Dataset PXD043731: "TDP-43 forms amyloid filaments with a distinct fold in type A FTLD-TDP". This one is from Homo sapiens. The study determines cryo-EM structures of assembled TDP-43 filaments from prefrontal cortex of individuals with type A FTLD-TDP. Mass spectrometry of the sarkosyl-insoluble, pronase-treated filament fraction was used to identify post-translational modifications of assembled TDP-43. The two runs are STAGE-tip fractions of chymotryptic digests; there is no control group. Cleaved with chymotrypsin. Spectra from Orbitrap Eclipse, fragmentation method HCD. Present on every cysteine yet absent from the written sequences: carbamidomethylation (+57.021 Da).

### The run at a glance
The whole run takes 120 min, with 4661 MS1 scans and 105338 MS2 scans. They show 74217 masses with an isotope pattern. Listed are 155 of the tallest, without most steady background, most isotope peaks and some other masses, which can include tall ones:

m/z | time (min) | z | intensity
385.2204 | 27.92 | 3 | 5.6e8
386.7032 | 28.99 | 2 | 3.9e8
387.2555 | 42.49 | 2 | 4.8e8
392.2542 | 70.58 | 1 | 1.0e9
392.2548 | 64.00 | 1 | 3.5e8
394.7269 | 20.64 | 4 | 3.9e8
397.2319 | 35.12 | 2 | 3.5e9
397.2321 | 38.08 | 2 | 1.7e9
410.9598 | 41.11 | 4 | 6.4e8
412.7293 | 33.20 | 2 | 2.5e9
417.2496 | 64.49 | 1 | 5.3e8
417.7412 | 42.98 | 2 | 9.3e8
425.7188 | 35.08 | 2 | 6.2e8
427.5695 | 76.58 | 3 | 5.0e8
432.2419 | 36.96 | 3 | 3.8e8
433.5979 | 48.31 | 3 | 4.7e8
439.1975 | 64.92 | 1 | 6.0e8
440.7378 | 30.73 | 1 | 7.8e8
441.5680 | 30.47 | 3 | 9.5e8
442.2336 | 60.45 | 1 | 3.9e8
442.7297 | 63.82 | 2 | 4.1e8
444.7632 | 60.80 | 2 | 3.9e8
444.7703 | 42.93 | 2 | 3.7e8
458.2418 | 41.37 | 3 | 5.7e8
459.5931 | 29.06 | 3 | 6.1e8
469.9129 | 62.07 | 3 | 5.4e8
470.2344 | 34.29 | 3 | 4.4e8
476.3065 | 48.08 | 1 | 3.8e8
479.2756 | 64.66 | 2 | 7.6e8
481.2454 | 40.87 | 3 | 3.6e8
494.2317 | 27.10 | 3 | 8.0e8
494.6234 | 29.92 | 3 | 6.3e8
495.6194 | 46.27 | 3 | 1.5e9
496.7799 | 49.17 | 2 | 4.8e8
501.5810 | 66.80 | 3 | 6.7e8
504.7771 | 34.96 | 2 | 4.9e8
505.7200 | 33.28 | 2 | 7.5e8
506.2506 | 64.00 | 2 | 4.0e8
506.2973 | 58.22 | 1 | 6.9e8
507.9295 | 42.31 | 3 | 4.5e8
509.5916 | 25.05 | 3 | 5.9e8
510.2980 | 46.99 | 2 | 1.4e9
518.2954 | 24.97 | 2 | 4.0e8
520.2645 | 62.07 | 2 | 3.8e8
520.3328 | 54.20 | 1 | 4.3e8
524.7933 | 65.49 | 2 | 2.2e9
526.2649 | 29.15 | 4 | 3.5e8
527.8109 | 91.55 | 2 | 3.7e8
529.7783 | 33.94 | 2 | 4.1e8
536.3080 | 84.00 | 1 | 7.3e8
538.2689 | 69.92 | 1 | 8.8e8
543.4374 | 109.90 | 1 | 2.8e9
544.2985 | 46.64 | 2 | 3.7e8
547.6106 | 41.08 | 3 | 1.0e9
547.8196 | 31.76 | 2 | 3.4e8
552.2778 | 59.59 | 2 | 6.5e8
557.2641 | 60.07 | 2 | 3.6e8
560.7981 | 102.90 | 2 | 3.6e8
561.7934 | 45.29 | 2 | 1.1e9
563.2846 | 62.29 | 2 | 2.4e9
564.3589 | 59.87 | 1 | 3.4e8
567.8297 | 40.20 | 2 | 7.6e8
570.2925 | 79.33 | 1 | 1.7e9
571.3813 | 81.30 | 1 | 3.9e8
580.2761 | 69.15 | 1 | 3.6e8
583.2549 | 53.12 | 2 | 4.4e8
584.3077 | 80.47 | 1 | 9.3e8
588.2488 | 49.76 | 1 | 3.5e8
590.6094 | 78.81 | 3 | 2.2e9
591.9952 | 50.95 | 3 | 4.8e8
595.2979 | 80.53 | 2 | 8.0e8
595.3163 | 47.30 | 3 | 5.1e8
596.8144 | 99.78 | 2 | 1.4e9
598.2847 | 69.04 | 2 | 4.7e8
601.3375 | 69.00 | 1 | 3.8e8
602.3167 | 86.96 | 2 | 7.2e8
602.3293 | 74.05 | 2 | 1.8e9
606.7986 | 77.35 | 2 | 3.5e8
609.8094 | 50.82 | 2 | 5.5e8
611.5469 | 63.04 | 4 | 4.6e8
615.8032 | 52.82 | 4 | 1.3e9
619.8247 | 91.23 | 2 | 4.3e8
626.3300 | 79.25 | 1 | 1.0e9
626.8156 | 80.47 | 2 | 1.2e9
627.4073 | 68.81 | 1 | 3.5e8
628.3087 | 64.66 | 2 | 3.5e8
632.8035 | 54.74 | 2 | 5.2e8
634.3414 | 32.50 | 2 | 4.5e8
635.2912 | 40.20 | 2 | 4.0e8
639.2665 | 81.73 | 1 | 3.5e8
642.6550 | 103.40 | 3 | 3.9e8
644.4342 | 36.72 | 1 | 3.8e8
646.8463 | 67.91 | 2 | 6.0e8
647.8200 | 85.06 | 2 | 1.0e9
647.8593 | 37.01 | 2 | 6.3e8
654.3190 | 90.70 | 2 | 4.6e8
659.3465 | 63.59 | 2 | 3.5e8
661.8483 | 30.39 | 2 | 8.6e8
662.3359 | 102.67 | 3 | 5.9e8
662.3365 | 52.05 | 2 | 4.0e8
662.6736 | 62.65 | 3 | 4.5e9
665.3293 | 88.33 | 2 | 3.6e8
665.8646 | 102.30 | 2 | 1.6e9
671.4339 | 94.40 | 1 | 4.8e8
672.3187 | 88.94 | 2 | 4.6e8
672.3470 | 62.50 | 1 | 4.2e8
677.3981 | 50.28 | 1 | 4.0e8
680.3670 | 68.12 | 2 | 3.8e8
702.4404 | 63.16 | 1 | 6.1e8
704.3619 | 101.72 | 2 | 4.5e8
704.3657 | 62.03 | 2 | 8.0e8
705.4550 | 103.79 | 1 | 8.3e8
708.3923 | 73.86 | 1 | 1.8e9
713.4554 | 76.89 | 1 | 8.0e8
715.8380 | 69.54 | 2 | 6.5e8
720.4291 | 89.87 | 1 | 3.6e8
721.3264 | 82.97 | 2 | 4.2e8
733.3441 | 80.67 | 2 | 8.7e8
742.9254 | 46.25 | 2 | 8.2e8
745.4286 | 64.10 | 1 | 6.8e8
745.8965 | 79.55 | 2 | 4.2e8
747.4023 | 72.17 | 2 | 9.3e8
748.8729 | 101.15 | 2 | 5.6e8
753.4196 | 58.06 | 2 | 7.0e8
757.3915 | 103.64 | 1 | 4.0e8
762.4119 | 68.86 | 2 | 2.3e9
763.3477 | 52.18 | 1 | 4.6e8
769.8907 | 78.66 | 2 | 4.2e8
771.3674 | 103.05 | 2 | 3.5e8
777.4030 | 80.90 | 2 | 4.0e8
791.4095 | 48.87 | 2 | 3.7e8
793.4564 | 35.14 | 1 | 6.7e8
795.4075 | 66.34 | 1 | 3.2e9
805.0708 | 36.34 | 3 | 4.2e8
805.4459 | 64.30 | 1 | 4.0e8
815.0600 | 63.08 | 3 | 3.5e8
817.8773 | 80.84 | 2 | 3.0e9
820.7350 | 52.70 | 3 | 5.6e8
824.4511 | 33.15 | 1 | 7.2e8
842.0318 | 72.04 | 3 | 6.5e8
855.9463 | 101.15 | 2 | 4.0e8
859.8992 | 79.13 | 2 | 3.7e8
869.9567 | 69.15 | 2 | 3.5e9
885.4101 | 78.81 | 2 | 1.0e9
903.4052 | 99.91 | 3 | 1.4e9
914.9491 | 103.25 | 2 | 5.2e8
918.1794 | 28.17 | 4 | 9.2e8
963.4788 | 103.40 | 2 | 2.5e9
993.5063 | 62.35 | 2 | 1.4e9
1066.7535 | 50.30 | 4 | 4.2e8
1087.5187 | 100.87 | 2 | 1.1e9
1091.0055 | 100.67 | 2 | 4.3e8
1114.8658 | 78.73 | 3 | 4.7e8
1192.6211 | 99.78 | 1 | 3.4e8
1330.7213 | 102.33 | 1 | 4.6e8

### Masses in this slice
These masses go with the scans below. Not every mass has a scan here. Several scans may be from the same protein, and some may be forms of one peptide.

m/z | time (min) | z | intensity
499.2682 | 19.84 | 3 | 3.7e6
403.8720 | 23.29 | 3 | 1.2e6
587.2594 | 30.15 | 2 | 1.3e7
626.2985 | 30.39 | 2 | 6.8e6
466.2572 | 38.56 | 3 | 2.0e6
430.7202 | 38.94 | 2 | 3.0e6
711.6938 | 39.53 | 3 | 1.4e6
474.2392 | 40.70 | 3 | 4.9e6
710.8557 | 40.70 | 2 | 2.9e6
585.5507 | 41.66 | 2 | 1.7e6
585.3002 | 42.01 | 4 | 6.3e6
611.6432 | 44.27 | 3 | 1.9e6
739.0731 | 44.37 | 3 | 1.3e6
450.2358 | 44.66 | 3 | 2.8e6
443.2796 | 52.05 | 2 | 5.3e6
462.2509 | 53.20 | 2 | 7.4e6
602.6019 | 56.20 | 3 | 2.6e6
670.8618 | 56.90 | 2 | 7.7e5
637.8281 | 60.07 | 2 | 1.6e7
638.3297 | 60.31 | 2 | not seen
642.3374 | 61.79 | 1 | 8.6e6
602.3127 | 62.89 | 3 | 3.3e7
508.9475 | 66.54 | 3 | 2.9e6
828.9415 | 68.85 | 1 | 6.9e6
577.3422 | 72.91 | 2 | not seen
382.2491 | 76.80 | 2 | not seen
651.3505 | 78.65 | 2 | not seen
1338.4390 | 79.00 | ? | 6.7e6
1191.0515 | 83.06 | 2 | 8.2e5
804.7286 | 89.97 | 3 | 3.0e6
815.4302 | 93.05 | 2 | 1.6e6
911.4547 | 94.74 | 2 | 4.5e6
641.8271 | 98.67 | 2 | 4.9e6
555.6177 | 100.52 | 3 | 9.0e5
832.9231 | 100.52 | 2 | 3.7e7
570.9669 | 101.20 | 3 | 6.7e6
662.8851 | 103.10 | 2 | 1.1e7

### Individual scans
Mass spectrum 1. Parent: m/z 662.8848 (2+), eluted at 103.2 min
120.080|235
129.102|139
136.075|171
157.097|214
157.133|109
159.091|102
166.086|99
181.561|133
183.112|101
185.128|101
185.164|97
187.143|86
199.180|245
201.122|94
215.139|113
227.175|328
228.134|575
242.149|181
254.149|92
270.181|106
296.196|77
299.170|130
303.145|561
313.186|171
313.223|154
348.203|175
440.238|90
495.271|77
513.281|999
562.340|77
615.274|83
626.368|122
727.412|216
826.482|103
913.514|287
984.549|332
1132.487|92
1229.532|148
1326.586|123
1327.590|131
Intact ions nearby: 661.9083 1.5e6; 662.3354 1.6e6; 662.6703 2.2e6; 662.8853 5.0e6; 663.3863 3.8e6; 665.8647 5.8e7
Top candidate: VGALASVTIPIHF, firm, 99%
Explained peaks: y1 at 166.086; y2 at 303.145; y4 at 513.281; y5 at 626.368; y6 at 727.412; y7 at 826.482; y8 at 913.514; y9 at 984.549; b2 at 157.097; b3 at 228.134; y4-H2O at 495.271; a2 at 129.102; internal-AL-CO at 157.133; internal-VT-H2O at 183.112; internal-AL at 185.128; internal-TI-CO at 187.143; internal-VT at 201.122; internal-TI at 215.139; internal-GAL at 242.149; internal-GALA at 313.186; internal-PIH at 348.203; immonium F at 120.080

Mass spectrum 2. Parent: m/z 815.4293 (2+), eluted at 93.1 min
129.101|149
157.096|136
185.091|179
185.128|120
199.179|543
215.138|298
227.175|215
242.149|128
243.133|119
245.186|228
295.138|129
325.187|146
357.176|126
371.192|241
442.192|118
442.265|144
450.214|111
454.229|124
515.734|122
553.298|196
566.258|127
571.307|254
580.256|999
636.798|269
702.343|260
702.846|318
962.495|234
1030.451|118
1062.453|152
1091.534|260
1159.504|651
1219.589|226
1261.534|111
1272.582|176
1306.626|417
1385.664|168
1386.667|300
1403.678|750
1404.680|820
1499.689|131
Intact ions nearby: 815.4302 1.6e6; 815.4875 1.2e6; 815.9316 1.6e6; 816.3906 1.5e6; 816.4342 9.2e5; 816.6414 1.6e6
Top candidate: LLPSQETERAMEIL, good, 90%
Explained peaks: y2 at 245.186; y8 at 962.495; y9 at 1091.534; y10 at 1219.589; y11 at 1306.626; y12 at 1403.678; y12++ at 702.343; b2 at 227.175; b12 at 1385.664; a2 at 199.179; internal-PSQE at 442.192; y12++ isotope at 702.846; y12 isotope at 1404.680

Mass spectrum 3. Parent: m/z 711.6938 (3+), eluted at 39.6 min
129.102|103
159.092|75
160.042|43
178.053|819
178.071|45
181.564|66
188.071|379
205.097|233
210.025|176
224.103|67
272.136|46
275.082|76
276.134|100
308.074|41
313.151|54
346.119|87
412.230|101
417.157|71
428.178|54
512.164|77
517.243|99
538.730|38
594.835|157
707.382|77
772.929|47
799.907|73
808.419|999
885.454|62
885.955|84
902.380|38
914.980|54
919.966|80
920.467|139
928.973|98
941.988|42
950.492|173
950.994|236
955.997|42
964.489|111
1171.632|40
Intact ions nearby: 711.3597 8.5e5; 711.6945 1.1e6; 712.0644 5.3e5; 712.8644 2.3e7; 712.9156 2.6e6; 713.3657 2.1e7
Top candidate: APVGRAPRPSAQPQSDPGSAW selected as M+1, good, 90%
Explained peaks: y1 at 205.097; y2 at 276.134; y5 at 517.243; b12++ at 594.835; b14++ at 707.382; b16++ at 808.419; b18++ at 885.454; b19++ at 928.973; b20++ at 964.489; b12-NH3 at 1171.632; b16-NH3++ at 799.907; b19-H2O++ at 919.966; internal-PQS at 313.151; internal-RPSA at 412.230; internal-PQSD at 428.178; immonium W at 159.092; b18++ isotope at 885.955; b19-H2O++ isotope at 920.467

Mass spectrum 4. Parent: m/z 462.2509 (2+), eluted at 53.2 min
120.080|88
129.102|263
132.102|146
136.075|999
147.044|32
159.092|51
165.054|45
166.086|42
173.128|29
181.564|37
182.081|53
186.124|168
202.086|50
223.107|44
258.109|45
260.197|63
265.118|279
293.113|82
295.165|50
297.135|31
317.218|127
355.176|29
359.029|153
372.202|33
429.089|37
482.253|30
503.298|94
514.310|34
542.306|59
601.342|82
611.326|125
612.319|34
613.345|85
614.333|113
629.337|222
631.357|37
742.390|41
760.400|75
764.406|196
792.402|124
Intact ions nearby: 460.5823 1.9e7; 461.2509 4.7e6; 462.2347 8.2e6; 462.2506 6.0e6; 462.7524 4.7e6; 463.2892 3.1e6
Top candidate: NSRLASYL, firm, 98%
Explained peaks: y1 at 132.102; y2 at 295.165; b5 at 542.306; b6 at 629.337; b7 at 792.402; b6-H2O at 611.326; a5 at 514.310; a6 at 601.342; a7 at 764.406; immonium Y at 136.075

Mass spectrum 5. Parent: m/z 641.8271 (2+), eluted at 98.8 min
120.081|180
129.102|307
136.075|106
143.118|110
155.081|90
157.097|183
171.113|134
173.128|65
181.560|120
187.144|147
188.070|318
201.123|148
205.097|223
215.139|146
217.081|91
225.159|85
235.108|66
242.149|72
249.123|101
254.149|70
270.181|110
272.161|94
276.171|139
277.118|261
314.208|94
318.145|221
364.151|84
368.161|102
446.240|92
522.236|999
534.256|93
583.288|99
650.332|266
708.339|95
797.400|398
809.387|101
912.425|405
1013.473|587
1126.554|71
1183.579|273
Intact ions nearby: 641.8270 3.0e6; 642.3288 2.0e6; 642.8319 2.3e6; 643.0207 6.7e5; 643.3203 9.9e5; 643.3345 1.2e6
Top candidate: VGLTDFKPGYW, firm, 99%
Explained peaks: y1 at 205.097; y2 at 368.161; y4 at 522.236; y5 at 650.332; y6 at 797.400; y7 at 912.425; y8 at 1013.473; y9 at 1126.554; y10 at 1183.579; b2 at 157.097; b3 at 270.181; y10-H2O++ at 583.288; a2 at 129.102; internal-GL-CO at 143.118; internal-PG at 155.081; internal-GL at 171.113; internal-LT-CO at 187.144; internal-LT at 215.139; internal-TD at 217.081; internal-GLT-H2O at 254.149; internal-GLT at 272.161; internal-FK at 276.171; internal-PGY at 318.145; internal-TDF at 364.151; internal-KPGY at 446.240; immonium F at 120.081; immonium Y at 136.075

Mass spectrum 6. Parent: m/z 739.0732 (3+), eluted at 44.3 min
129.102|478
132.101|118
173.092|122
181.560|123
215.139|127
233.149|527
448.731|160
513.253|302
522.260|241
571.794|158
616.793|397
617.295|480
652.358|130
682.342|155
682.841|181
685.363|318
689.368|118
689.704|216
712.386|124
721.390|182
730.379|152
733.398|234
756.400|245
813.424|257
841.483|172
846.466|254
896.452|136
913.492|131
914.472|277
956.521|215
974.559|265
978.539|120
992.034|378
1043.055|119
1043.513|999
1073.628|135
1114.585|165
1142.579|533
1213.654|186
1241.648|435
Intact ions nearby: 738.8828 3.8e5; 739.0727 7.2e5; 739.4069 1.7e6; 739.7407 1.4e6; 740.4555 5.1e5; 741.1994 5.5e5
Top candidate: TGRIQEAGTEVVKAKAGAGSATL, firm, 99%
Explained peaks: y1 at 132.101; y2 at 233.149; y10 at 846.466; y11 at 974.559; y12 at 1073.628; b6 at 685.363; b7 at 756.400; b8 at 813.424; b9 at 914.472; b10 at 1043.513; b10++ at 522.260; b11 at 1142.579; b11++ at 571.794; b12 at 1241.648; b20++ at 956.521; b21++ at 992.034; y2-H2O at 215.139; b9-H2O at 896.452; b9-H2O++ at 448.731; b10-H2O++ at 513.253; b14-NH3++ at 712.386; a11 at 1114.585; a12 at 1213.654; parent-NH3+++ at 733.398; internal-AT at 173.092

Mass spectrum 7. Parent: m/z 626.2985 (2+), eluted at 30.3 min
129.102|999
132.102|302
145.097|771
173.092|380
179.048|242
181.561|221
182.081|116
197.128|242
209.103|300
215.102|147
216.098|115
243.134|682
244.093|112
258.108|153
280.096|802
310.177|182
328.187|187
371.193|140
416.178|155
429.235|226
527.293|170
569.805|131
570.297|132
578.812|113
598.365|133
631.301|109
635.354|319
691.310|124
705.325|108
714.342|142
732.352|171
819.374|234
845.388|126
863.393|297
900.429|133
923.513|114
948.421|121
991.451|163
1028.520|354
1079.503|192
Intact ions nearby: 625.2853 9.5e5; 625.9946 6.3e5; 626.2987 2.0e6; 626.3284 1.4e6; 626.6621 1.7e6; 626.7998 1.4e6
Top candidate: TANEKSTMQEL, firm, 99%
Explained peaks: y1 at 132.102; y9 at 1079.503; b2 at 173.092; b4 at 416.178; b6 at 631.301; b7 at 732.352; b8 at 863.393; b9 at 991.451; y2-H2O at 243.134; y3-H2O at 371.193; b7-H2O at 714.342; b8-H2O at 845.388; a2 at 145.097

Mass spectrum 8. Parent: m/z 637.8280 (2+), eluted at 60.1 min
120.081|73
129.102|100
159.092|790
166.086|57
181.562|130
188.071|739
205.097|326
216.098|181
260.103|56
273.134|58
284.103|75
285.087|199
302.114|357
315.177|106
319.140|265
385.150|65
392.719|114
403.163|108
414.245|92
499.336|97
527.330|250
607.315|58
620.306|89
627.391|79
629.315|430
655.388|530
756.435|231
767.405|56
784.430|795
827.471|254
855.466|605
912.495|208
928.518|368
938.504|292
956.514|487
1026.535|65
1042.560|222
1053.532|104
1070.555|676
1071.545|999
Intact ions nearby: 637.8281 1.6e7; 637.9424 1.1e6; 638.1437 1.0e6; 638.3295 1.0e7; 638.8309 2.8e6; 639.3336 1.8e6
Top candidate: ASRVLQEATNW, firm, 99%
Explained peaks: y1 at 205.097; y2 at 319.140; b3 at 315.177; b4 at 414.245; b5 at 527.330; b6 at 655.388; b7 at 784.430; b7++ at 392.719; b8 at 855.466; b9 at 956.514; b10 at 1070.555; y2-NH3 at 302.114; y3-NH3 at 403.163; b7-NH3 at 767.405; b9-H2O at 938.504; b10-NH3 at 1053.532; a5 at 499.336; a6 at 627.391; a7 at 756.435; a8 at 827.471; a9 at 928.518; a10 at 1042.560; parent-NH3++ at 629.315; internal-TN at 216.098; immonium W at 159.092

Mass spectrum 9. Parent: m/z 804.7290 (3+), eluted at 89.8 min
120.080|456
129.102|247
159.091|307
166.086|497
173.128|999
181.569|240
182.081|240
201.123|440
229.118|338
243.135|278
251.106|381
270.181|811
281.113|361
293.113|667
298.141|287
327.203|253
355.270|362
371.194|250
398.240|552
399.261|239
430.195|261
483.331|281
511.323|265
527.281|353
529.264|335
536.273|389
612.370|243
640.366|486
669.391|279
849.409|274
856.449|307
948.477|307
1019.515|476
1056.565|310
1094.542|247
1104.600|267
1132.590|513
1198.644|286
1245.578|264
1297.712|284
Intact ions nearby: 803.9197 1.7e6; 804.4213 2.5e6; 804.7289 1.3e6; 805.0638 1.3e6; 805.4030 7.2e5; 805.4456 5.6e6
Top candidate: TVGNNKTLLDIDNTRM(ox)TLDDF, good, 90%
Explained peaks: y1 at 166.086; y2 at 281.113; y14++ at 849.409; b2 at 201.123; b10 at 1056.565; a2 at 173.128; immonium F at 120.080

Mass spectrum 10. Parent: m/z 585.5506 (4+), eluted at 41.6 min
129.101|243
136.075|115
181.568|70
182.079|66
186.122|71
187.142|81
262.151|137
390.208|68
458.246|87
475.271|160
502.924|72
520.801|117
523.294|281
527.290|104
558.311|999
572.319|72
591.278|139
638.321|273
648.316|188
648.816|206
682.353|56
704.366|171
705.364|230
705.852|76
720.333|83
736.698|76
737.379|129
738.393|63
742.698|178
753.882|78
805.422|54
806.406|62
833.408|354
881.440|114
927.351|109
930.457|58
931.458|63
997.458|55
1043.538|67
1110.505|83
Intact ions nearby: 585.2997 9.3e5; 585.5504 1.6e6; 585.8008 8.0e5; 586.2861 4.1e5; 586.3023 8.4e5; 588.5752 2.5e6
Top candidate: IGVRYDEPLGKNDGSVN(deam)GKRY selected as M+1, good, 90%
Explained peaks: y1 at 182.079; y4 at 523.294; y4++ at 262.151; y5 at 638.321; y8 at 881.440; y10 at 1110.505; y12++ at 648.316; b6 at 704.366; b7 at 833.408; b8 at 930.457; b9 at 1043.538; y7-H2O at 806.406; b5-NH3 at 572.319; immonium Y at 136.075; y12++ isotope at 648.816; b6 isotope at 705.364; b8 isotope at 931.458

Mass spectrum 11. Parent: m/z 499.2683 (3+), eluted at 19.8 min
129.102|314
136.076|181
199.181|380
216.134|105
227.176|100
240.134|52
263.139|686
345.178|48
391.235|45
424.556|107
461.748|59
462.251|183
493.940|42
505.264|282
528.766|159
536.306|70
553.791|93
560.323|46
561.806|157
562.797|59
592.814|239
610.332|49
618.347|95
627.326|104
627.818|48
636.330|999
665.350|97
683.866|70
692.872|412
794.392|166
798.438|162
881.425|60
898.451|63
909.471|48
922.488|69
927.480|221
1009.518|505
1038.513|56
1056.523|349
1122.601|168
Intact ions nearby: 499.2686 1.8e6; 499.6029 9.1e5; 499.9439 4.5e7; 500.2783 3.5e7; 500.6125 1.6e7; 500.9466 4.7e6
Top candidate: YDKKGPAAIQKNY, tentative, 60%
Explained peaks: y5 at 665.350; b6++ at 345.178; b9-NH3 at 927.480; immonium Y at 136.076

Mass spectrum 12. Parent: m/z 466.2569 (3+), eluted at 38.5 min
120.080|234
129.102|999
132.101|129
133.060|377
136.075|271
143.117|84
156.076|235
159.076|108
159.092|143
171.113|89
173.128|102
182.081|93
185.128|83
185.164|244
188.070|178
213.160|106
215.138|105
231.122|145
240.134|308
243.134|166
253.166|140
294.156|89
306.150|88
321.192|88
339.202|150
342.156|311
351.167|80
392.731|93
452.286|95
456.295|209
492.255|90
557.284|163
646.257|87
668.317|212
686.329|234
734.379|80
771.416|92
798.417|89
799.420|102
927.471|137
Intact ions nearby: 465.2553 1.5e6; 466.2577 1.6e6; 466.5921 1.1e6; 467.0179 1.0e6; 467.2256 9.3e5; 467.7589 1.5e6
Top candidate: EKVIEIQSKHW, good, 90%
Explained peaks: y2 at 342.156; y4 at 557.284; y6 at 798.417; y7 at 927.471; y5-NH3 at 668.317; b2-H2O at 240.134; b3-H2O at 339.202; b4-H2O at 452.286; immonium W at 159.092

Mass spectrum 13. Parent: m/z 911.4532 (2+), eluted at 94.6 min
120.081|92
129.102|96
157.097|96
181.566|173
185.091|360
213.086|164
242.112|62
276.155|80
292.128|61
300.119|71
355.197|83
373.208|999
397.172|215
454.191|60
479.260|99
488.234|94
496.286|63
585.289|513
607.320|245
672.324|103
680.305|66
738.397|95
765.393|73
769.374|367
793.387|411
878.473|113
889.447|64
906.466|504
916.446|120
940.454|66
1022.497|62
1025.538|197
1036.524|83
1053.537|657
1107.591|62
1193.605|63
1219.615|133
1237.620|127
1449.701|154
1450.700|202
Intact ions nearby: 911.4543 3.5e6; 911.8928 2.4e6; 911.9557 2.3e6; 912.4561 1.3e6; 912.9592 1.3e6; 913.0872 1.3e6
Top candidate: LLDHQGELFPSPDPSGL, firm, 99%
Explained peaks: y3 at 276.155; y4 at 373.208; y5 at 488.234; y6 at 585.289; y7 at 672.324; y8 at 769.374; y9 at 916.446; b4 at 479.260; b5 at 607.320; b7 at 793.387; b8 at 906.466; b9 at 1053.537; b11 at 1237.620; b13 at 1449.701; y4-H2O at 355.197; b8-NH3 at 889.447; b11-H2O at 1219.615; a7 at 765.393; a8 at 878.473; a9 at 1025.538; internal-PS-CO at 157.097; internal-PS at 185.091; internal-PD at 213.086; internal-PSG at 242.112; internal-SPD at 300.119; internal-PSPD at 397.172; internal-PDPSG at 454.191; immonium F at 120.081; b13 isotope at 1450.700

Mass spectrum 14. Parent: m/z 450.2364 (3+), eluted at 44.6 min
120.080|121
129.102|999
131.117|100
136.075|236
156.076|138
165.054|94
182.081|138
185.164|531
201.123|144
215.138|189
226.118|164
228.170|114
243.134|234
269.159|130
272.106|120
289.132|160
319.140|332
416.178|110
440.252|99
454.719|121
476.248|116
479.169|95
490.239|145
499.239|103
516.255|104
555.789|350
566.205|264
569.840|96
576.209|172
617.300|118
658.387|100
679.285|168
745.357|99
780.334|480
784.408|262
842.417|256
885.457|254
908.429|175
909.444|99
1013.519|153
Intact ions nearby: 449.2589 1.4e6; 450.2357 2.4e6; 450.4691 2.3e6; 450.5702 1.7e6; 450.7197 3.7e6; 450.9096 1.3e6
Top candidate: VIEVKTISCHY, firm, 99%
Explained peaks: y1 at 182.081; y2 at 319.140; y3 at 479.169; y4 at 566.205; y5 at 679.285; y6 at 780.334; y7 at 908.429; y7++ at 454.719; a2 at 185.164; immonium Y at 136.075

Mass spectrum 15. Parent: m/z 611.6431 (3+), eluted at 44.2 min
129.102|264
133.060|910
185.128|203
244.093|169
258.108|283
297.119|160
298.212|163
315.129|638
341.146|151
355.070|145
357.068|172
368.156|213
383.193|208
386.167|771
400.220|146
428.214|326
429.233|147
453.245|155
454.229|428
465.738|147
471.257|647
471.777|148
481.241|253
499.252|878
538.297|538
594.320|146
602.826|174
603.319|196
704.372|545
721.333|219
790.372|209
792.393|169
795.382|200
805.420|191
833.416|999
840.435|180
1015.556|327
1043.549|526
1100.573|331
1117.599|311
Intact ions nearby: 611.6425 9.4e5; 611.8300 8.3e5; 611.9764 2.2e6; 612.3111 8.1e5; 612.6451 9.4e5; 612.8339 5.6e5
Top candidate: IGVRYDEPLGKNDGSVN, good, 90%
Explained peaks: y1 at 133.060; y8 at 790.372; b6 at 704.372; b7 at 833.416; b8++ at 465.738; b9 at 1043.549; b10 at 1100.573; b15-H2O++ at 792.393; a7 at 805.420; a9 at 1015.556

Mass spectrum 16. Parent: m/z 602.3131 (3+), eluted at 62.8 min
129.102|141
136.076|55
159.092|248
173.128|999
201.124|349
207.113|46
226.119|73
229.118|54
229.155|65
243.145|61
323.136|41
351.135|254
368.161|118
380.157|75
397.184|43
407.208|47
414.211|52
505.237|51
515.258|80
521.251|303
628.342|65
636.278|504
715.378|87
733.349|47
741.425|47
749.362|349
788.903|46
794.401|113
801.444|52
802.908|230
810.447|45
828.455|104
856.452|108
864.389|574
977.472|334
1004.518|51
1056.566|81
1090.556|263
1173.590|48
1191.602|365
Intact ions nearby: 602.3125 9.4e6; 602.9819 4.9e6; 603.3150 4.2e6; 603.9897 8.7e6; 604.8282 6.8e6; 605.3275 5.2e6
Top candidate: TVGNNKTLLDIDNTRM, firm, 99%
Explained peaks: y3 at 407.208; y4 at 521.251; y5 at 636.278; y6 at 749.362; y7 at 864.389; y8 at 977.472; y9 at 1090.556; y10 at 1191.602; y14++ at 802.908; b2 at 201.124; b7 at 715.378; b8 at 828.455; b10 at 1056.566; y10-H2O at 1173.590; y14-NH3++ at 794.401; b8-H2O at 810.447; a2 at 173.128; internal-LD at 229.118; internal-NK at 243.145; internal-GNNK at 414.211

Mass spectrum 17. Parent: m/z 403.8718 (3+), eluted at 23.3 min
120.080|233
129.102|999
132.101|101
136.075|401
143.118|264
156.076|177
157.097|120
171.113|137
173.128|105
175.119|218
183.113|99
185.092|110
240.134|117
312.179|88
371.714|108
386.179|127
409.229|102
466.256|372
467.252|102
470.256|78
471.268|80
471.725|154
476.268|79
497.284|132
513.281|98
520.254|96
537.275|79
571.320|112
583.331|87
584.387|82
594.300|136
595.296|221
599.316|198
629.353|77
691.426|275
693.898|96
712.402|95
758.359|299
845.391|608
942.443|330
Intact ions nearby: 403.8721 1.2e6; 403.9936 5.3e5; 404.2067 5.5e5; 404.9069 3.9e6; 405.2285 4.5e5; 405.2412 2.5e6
Top candidate: VAPPSYEGPHR, firm, 99%
Explained peaks: y1 at 175.119; y2 at 312.179; y3 at 409.229; y4 at 466.256; y5 at 595.296; y6 at 758.359; y7 at 845.391; y8 at 942.443; y8++ at 471.725; y9++ at 520.254; b2 at 171.113; a2 at 143.118; internal-PS-CO at 157.097; internal-PS at 185.092; immonium Y at 136.075

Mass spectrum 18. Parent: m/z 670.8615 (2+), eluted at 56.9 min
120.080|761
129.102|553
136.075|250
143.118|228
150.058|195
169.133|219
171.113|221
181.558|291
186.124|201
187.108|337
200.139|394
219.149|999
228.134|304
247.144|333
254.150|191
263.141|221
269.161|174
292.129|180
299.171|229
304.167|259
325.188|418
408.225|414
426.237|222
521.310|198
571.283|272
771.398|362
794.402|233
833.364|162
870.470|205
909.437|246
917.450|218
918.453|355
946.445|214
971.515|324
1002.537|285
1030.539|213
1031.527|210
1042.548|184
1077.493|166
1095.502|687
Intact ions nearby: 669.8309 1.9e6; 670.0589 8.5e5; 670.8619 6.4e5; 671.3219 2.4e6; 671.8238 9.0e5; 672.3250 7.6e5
Top candidate: GLQATVTVTNSHL, firm, 99%
Explained peaks: y2 at 269.161; y5 at 571.283; y7 at 771.398; y8 at 870.470; y9 at 971.515; y10 at 1042.548; b2 at 171.113; b3 at 299.171; a2 at 143.118

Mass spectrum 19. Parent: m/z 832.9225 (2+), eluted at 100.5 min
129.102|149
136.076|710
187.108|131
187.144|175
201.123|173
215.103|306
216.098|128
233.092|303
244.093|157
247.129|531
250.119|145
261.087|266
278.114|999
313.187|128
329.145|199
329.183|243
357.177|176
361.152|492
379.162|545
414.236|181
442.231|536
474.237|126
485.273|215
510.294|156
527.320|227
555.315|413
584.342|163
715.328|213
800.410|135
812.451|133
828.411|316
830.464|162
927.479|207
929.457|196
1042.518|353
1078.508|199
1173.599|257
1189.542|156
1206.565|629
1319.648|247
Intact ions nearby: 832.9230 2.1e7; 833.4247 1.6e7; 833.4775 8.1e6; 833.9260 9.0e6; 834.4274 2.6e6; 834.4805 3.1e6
Top candidate: YNTIDDLKDQIVDL, firm, 99%
Explained peaks: y2 at 247.129; y7 at 830.464; y10 at 1173.599; b2 at 278.114; b3 at 379.162; b9 at 1078.508; b10 at 1206.565; b11 at 1319.648; y7-H2O at 812.451; b2-NH3 at 261.087; b3-H2O at 361.152; b4-H2O at 474.237; b10-NH3 at 1189.542; a2 at 250.119; internal-VD-CO at 187.108; internal-VD at 215.103; internal-NT at 216.098; internal-DQ at 244.093; internal-NTI at 329.183; internal-DQI at 357.177; internal-LKDQ at 485.273; immonium Y at 136.076

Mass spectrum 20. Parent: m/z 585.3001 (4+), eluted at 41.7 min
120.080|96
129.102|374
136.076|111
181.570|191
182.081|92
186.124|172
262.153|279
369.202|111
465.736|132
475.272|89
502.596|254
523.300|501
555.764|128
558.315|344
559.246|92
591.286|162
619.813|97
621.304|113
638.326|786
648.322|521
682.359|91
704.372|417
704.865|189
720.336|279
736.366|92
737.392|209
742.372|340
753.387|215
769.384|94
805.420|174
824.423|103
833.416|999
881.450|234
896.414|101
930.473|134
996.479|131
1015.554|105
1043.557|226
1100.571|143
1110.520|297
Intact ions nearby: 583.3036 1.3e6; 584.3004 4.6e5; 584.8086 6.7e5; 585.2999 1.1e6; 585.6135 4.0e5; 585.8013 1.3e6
Relative to scan 15, the neutral mass is about 505.26 Da heavier. The peaks in common include that scan's b6, b7, b8++, b9 and b10. Moved by the same mass: scan 15's y1 to 638.326 (y5 here).
Top candidate: IGVRYDEPLGKNDGSVN(deam)GKRY, firm, 99%
Explained peaks: y1 at 182.081; y4 at 523.300; y4++ at 262.153; y5 at 638.326; y6 at 737.392; y6++ at 369.202; y7 at 824.423; y8 at 881.450; y9 at 996.479; y10 at 1110.520; y10++ at 555.764; y11++ at 619.813; y12++ at 648.322; y13++ at 704.865; y14++ at 753.387; y14+++ at 502.596; y20+++ at 742.372; b6 at 704.372; b7 at 833.416; b8 at 930.473; b8++ at 465.736; b9 at 1043.557; b10 at 1100.571; y5-NH3 at 621.304; a7 at 805.420; a9 at 1015.554; internal-GK at 186.124; immonium Y at 136.076

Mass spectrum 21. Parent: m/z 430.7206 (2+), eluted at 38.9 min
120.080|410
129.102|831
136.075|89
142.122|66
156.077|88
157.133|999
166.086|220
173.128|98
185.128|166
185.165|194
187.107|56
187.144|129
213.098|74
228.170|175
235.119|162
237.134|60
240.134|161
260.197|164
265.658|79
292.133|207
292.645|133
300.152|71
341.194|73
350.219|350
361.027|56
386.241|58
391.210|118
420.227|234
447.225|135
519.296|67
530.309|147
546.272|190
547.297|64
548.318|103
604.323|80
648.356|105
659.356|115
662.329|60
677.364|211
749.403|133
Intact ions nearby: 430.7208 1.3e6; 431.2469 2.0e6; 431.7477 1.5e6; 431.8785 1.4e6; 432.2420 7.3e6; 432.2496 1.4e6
Top candidate: IVHPTM(ox)F, tentative, 55%
Explained peaks: y1 at 166.086; b3 at 350.219; b5 at 548.318; y4-CH4SO at 447.225; b5-H2O at 530.309; b5-H2O++ at 265.658; a2 at 185.165; immonium F at 120.080

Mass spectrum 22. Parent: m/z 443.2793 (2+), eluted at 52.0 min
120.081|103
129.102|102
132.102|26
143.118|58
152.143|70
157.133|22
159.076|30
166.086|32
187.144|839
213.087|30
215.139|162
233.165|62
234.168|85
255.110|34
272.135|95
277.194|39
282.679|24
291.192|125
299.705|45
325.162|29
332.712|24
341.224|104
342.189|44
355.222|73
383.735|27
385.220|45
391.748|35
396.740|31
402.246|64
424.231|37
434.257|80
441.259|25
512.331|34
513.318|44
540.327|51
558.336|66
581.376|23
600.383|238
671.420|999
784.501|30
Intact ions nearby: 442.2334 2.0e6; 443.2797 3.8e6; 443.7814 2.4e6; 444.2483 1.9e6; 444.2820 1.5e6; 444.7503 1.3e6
Top candidate: TLAGGRVVL, good, 90%
Explained peaks: y1 at 132.102; y6 at 600.383; y7 at 671.420; y8 at 784.501; b2 at 215.139; a2 at 187.144; internal-AGGR at 342.189

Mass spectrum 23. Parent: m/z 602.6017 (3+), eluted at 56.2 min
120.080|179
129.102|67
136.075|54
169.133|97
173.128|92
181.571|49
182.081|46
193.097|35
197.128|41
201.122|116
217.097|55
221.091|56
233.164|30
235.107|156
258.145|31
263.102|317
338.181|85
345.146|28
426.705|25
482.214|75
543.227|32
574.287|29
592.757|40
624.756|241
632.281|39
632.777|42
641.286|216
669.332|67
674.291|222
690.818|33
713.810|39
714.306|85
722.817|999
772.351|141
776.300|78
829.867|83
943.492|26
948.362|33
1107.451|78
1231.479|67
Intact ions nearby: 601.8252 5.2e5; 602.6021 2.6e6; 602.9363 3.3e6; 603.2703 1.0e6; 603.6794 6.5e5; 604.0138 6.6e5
Top candidate: FDVPVGSRGDCYDRY, firm, 99%
Explained peaks: y1 at 182.081; y2 at 338.181; y5 at 776.300; y7 at 948.362; y10++ at 624.756; y11++ at 674.291; y12++ at 722.817; y12+++ at 482.214; y13++ at 772.351; y14++ at 829.867; b2 at 263.102; y10-NH3 at 1231.479; y12-H2O++ at 713.810; y12-NH3++ at 714.306; a2 at 235.107; internal-VP-CO at 169.133; internal-VP at 197.128; immonium F at 120.080; immonium Y at 136.075

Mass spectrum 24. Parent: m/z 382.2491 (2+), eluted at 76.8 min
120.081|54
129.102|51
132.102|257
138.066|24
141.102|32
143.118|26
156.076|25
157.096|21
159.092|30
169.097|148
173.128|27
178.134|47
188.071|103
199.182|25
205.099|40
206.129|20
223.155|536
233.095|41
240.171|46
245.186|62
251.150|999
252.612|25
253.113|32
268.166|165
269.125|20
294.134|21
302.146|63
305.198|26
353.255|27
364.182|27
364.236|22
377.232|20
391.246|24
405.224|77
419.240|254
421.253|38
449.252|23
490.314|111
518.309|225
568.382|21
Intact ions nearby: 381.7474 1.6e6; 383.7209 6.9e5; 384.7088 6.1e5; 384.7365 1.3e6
Top candidate: HLPAVIL selected as M+1, good, 85%
Explained peaks: y1 at 132.102; y2 at 245.186; b2 at 251.150; b4 at 419.240; b5 at 518.309; a2 at 223.155; a4 at 391.246; a5 at 490.314; internal-PA-CO at 141.102; internal-PA at 169.097; internal-PAV at 268.166

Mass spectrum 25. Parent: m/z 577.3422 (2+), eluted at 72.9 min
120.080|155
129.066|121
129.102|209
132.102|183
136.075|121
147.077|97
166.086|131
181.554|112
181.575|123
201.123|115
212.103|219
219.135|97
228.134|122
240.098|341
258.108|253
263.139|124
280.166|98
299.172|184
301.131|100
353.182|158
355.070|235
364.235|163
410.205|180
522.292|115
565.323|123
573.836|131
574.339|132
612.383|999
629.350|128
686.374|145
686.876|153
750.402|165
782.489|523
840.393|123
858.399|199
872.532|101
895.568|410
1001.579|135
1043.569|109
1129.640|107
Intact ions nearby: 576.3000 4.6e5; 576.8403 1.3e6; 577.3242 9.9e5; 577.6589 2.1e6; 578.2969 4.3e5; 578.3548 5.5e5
Top candidate: EQLGIPRQVL selected as M+1, good, 90%
Explained peaks: y1 at 132.102; y5 at 612.383; y7 at 782.489; y8 at 895.568; b2 at 258.108; b2-H2O at 240.098; b3-H2O at 353.182; b4-H2O at 410.205; internal-QV at 228.134; internal-QLG at 299.172

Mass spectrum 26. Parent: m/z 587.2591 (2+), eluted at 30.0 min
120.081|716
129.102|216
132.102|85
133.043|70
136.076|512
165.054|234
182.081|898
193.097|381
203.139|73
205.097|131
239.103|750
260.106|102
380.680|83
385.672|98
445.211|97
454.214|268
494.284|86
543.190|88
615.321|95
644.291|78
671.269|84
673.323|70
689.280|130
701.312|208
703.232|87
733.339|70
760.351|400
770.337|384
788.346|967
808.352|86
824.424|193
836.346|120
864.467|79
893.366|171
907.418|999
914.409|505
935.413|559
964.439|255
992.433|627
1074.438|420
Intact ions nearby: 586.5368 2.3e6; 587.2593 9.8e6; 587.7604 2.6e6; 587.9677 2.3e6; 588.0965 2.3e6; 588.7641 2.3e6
Top candidate: VCGRGGGGSFGY, firm, 99%
Explained peaks: y1 at 182.081; y2 at 239.103; y10 at 914.409; y11 at 1074.438; b2 at 260.106; b7 at 644.291; b8 at 701.312; b9 at 788.346; b10 at 935.413; b11 at 992.433; b9-H2O at 770.337; b9-H2O++ at 385.672; a8 at 673.323; a9 at 760.351; a10 at 907.418; a11 at 964.439; internal-FG at 205.097; immonium F at 120.081; immonium C(cam) at 133.043; immonium Y at 136.076

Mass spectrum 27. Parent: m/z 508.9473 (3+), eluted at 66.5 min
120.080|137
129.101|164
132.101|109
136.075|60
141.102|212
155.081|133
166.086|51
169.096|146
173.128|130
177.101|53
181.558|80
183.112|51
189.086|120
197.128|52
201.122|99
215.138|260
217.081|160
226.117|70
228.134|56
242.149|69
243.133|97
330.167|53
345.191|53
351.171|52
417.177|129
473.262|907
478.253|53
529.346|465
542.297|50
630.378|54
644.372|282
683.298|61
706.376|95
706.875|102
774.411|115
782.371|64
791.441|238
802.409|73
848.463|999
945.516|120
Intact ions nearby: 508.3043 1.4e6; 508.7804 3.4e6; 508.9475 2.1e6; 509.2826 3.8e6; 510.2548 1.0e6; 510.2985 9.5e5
Top candidate: LSELSEHVKLEQL, good, 90%
Explained peaks: y1 at 132.101; y5 at 630.378; y12++ at 706.376; b2 at 201.122; b3 at 330.167; y2-H2O at 242.149; y2-NH3 at 243.133; b2-H2O at 183.112; a2 at 173.128; y12++ isotope at 706.875

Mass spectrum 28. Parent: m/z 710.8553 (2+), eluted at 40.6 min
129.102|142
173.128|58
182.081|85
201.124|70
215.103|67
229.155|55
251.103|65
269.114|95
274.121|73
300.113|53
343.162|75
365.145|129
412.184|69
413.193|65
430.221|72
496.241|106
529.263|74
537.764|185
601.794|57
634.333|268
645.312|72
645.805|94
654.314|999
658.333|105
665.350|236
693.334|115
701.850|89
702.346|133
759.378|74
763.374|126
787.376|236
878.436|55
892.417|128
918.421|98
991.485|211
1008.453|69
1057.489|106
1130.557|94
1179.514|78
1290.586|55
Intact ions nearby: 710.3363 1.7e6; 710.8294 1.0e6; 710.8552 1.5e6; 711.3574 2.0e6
Top candidate: LCRVEEMRQSL, firm, 99%
Explained peaks: y5 at 634.333; y6 at 763.374; y7 at 892.417; y8 at 991.485; y8++ at 496.241; y10++ at 654.314; b2 at 274.121; b3 at 430.221; b5 at 658.333; b6 at 787.376; b7 at 918.421; b8++ at 537.764; b9++ at 601.794; b10++ at 645.312; y2-H2O at 201.124; y9-NH3 at 1130.557; y10-NH3 at 1290.586; y10-NH3++ at 645.805; b3-NH3 at 413.193; b8-NH3 at 1057.489; a6 at 759.378; parent-H2O++ at 701.850; parent-NH3++ at 702.346

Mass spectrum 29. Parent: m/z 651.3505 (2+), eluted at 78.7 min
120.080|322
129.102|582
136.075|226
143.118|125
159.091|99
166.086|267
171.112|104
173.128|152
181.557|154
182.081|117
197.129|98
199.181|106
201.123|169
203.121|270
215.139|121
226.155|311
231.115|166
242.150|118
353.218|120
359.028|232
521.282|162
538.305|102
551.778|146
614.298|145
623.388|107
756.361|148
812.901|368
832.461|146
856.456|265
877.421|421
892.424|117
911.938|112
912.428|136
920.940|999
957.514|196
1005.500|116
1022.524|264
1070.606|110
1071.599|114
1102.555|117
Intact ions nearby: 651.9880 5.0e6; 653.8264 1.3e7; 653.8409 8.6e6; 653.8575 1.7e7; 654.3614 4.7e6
Top candidate: LQAHALTTEGIF selected as M+1, fair, 80%
Explained peaks: y1 at 166.086; b2 at 242.150; b5 at 521.282; b10 at 1022.524; b10-NH3 at 1005.500; immonium F at 120.080

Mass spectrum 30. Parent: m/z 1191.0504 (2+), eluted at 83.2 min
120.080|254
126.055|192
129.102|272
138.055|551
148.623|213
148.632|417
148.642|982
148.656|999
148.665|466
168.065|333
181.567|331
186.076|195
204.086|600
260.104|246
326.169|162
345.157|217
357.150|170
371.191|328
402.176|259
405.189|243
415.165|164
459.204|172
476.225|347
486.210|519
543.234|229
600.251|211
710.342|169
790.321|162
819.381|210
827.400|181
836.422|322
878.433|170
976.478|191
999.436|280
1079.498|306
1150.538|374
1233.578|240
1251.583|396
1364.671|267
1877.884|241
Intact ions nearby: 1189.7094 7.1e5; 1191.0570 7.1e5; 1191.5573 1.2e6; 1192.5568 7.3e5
Top candidate: GGFGGGAGGGDGGILTANEKSTMQEL, good, 90%
Explained peaks: y7 at 836.422; y9 at 1079.498; y10 at 1150.538; y11 at 1251.583; y12 at 1364.671; y19 at 1877.884; y3-H2O at 371.191; y7-NH3 at 819.381; y11-H2O at 1233.578; b7-H2O at 486.210; b8-H2O at 543.234; b9-H2O at 600.251; b14-H2O at 999.436; immonium F at 120.080

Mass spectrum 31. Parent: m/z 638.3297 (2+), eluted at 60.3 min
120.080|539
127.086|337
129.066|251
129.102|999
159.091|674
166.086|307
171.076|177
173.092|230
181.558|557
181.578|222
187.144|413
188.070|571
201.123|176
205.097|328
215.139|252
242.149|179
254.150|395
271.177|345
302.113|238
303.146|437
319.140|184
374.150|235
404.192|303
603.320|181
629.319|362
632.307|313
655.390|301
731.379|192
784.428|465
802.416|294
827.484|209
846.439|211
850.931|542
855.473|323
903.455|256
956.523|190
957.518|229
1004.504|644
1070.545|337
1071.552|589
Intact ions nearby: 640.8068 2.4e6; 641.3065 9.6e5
Top candidate: ASRVLQEATNW selected as M+1, firm, 99%
Explained peaks: y1 at 205.097; y2 at 319.140; b6 at 655.390; b7 at 784.428; b8 at 855.473; b9 at 956.523; b10 at 1070.545; y2-NH3 at 302.113; parent-NH3++ at 629.319; immonium W at 159.091; b9 isotope at 957.518; b10 isotope at 1071.552

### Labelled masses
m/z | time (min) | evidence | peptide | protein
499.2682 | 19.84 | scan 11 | YDKKGPAAIQKNY (uncertain) | KRT9 (or a close relative), if the peptide is right
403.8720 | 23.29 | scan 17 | VAPPSYEGPHR | DDN
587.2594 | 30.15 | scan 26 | VCGRGGGGSFGY | KRT9 (or a close relative)
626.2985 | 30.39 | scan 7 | TANEKSTMQEL | KRT9 (or a close relative)
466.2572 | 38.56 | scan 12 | EKVIEIQSKHW | HDAC5
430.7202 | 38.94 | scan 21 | IVHPTM(ox)F (uncertain) | ARHGAP1, if the peptide is right
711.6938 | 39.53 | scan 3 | APVGRAPRPSAQPQSDPGSAW selected as M+1 | DDN
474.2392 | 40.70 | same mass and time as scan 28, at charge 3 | LCRVEEMRQSL | NDUFS2
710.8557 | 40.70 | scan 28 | LCRVEEMRQSL | NDUFS2
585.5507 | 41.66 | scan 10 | IGVRYDEPLGKNDGSVN(deam)GKRY selected as M+1 | TBCB
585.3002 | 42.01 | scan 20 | IGVRYDEPLGKNDGSVN(deam)GKRY | TBCB
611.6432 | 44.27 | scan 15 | IGVRYDEPLGKNDGSVN | TBCB
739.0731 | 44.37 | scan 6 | TGRIQEAGTEVVKAKAGAGSATL | MDH2
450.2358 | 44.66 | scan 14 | VIEVKTISCHY | DDN
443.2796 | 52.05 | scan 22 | TLAGGRVVL | HDAC5
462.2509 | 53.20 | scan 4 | NSRLASYL | KRT9 (or a close relative)
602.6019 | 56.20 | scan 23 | FDVPVGSRGDCYDRY | NDUFS2
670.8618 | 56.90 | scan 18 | GLQATVTVTNSHL | HDAC5
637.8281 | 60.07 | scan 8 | ASRVLQEATNW | DDN
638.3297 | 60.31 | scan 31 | ASRVLQEATNW selected as M+1 | DDN
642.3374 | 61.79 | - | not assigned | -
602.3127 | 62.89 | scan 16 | TVGNNKTLLDIDNTRM | KRT9 (or a close relative)
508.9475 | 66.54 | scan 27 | LSELSEHVKLEQL | ARHGAP1
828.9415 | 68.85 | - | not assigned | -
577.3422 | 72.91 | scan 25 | EQLGIPRQVL selected as M+1 | ARHGAP1
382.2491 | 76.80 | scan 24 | HLPAVIL selected as M+1 | ARHGAP1 (or a close relative)
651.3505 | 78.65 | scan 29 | LQAHALTTEGIF selected as M+1 (uncertain) | ARHGAP1, if the peptide is right
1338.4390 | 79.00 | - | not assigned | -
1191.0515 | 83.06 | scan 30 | GGFGGGAGGGDGGILTANEKSTMQEL | KRT9 (or a close relative)
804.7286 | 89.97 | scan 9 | TVGNNKTLLDIDNTRM(ox)TLDDF | KRT9 (or a close relative)
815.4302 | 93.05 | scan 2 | LLPSQETERAMEIL | RIC8A
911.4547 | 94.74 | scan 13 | LLDHQGELFPSPDPSGL | ARHGAP1
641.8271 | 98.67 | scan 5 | VGLTDFKPGYW | TBCB
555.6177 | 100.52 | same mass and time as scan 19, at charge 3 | YNTIDDLKDQIVDL | KRT9 (or a close relative)
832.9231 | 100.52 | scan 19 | YNTIDDLKDQIVDL | KRT9 (or a close relative)
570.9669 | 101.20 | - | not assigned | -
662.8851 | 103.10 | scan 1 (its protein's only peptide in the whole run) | VGALASVTIPIHF | MEST (rests on one peptide)

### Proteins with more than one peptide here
- Scans 3, 8, 14, 17 and 31: 4 peptides of Dendrin (DDN, O94850). These scans cover residues 35-45, 87-97, 169-189 and 228-238 of its 711 residues.
- Scans 4, 7, 9, 16, 19, 26 and 30: 7 peptides of Keratin, type I cytoskeletal 9 (KRT9, P35527). These scans cover residues 60-71, 135-168 and 205-239 of its 623 residues. Scan 11 may belong here too.
- Scans 5, 10, 15 and 20: 3 peptides of Tubulin-folding cofactor B (TBCB, Q99426). These scans cover residues 182-213 of its 244 residues.
- Scans 12, 18 and 22: 3 peptides of Histone deacetylase 5 (HDAC5, Q9UQL6). These scans cover residues 375-387, 992-1000 and 1048-1058 of its 1122 residues.
- Scans 13, 24, 25 and 27: 4 peptides of Rho GTPase-activating protein 1 (ARHGAP1, Q07960). These scans cover residues 192-211, 312-318 and 423-439 of its 439 residues. 1 of the peptides could also come from a close relative. Scans 21 and 29 may belong here too.
- Scans 23 and 28: 2 peptides of NADH dehydrogenase [ubiquinone] iron-sulfur protein 2, mitochondrial (NDUFS2, O75306). These scans cover residues 316-341 of its 463 residues.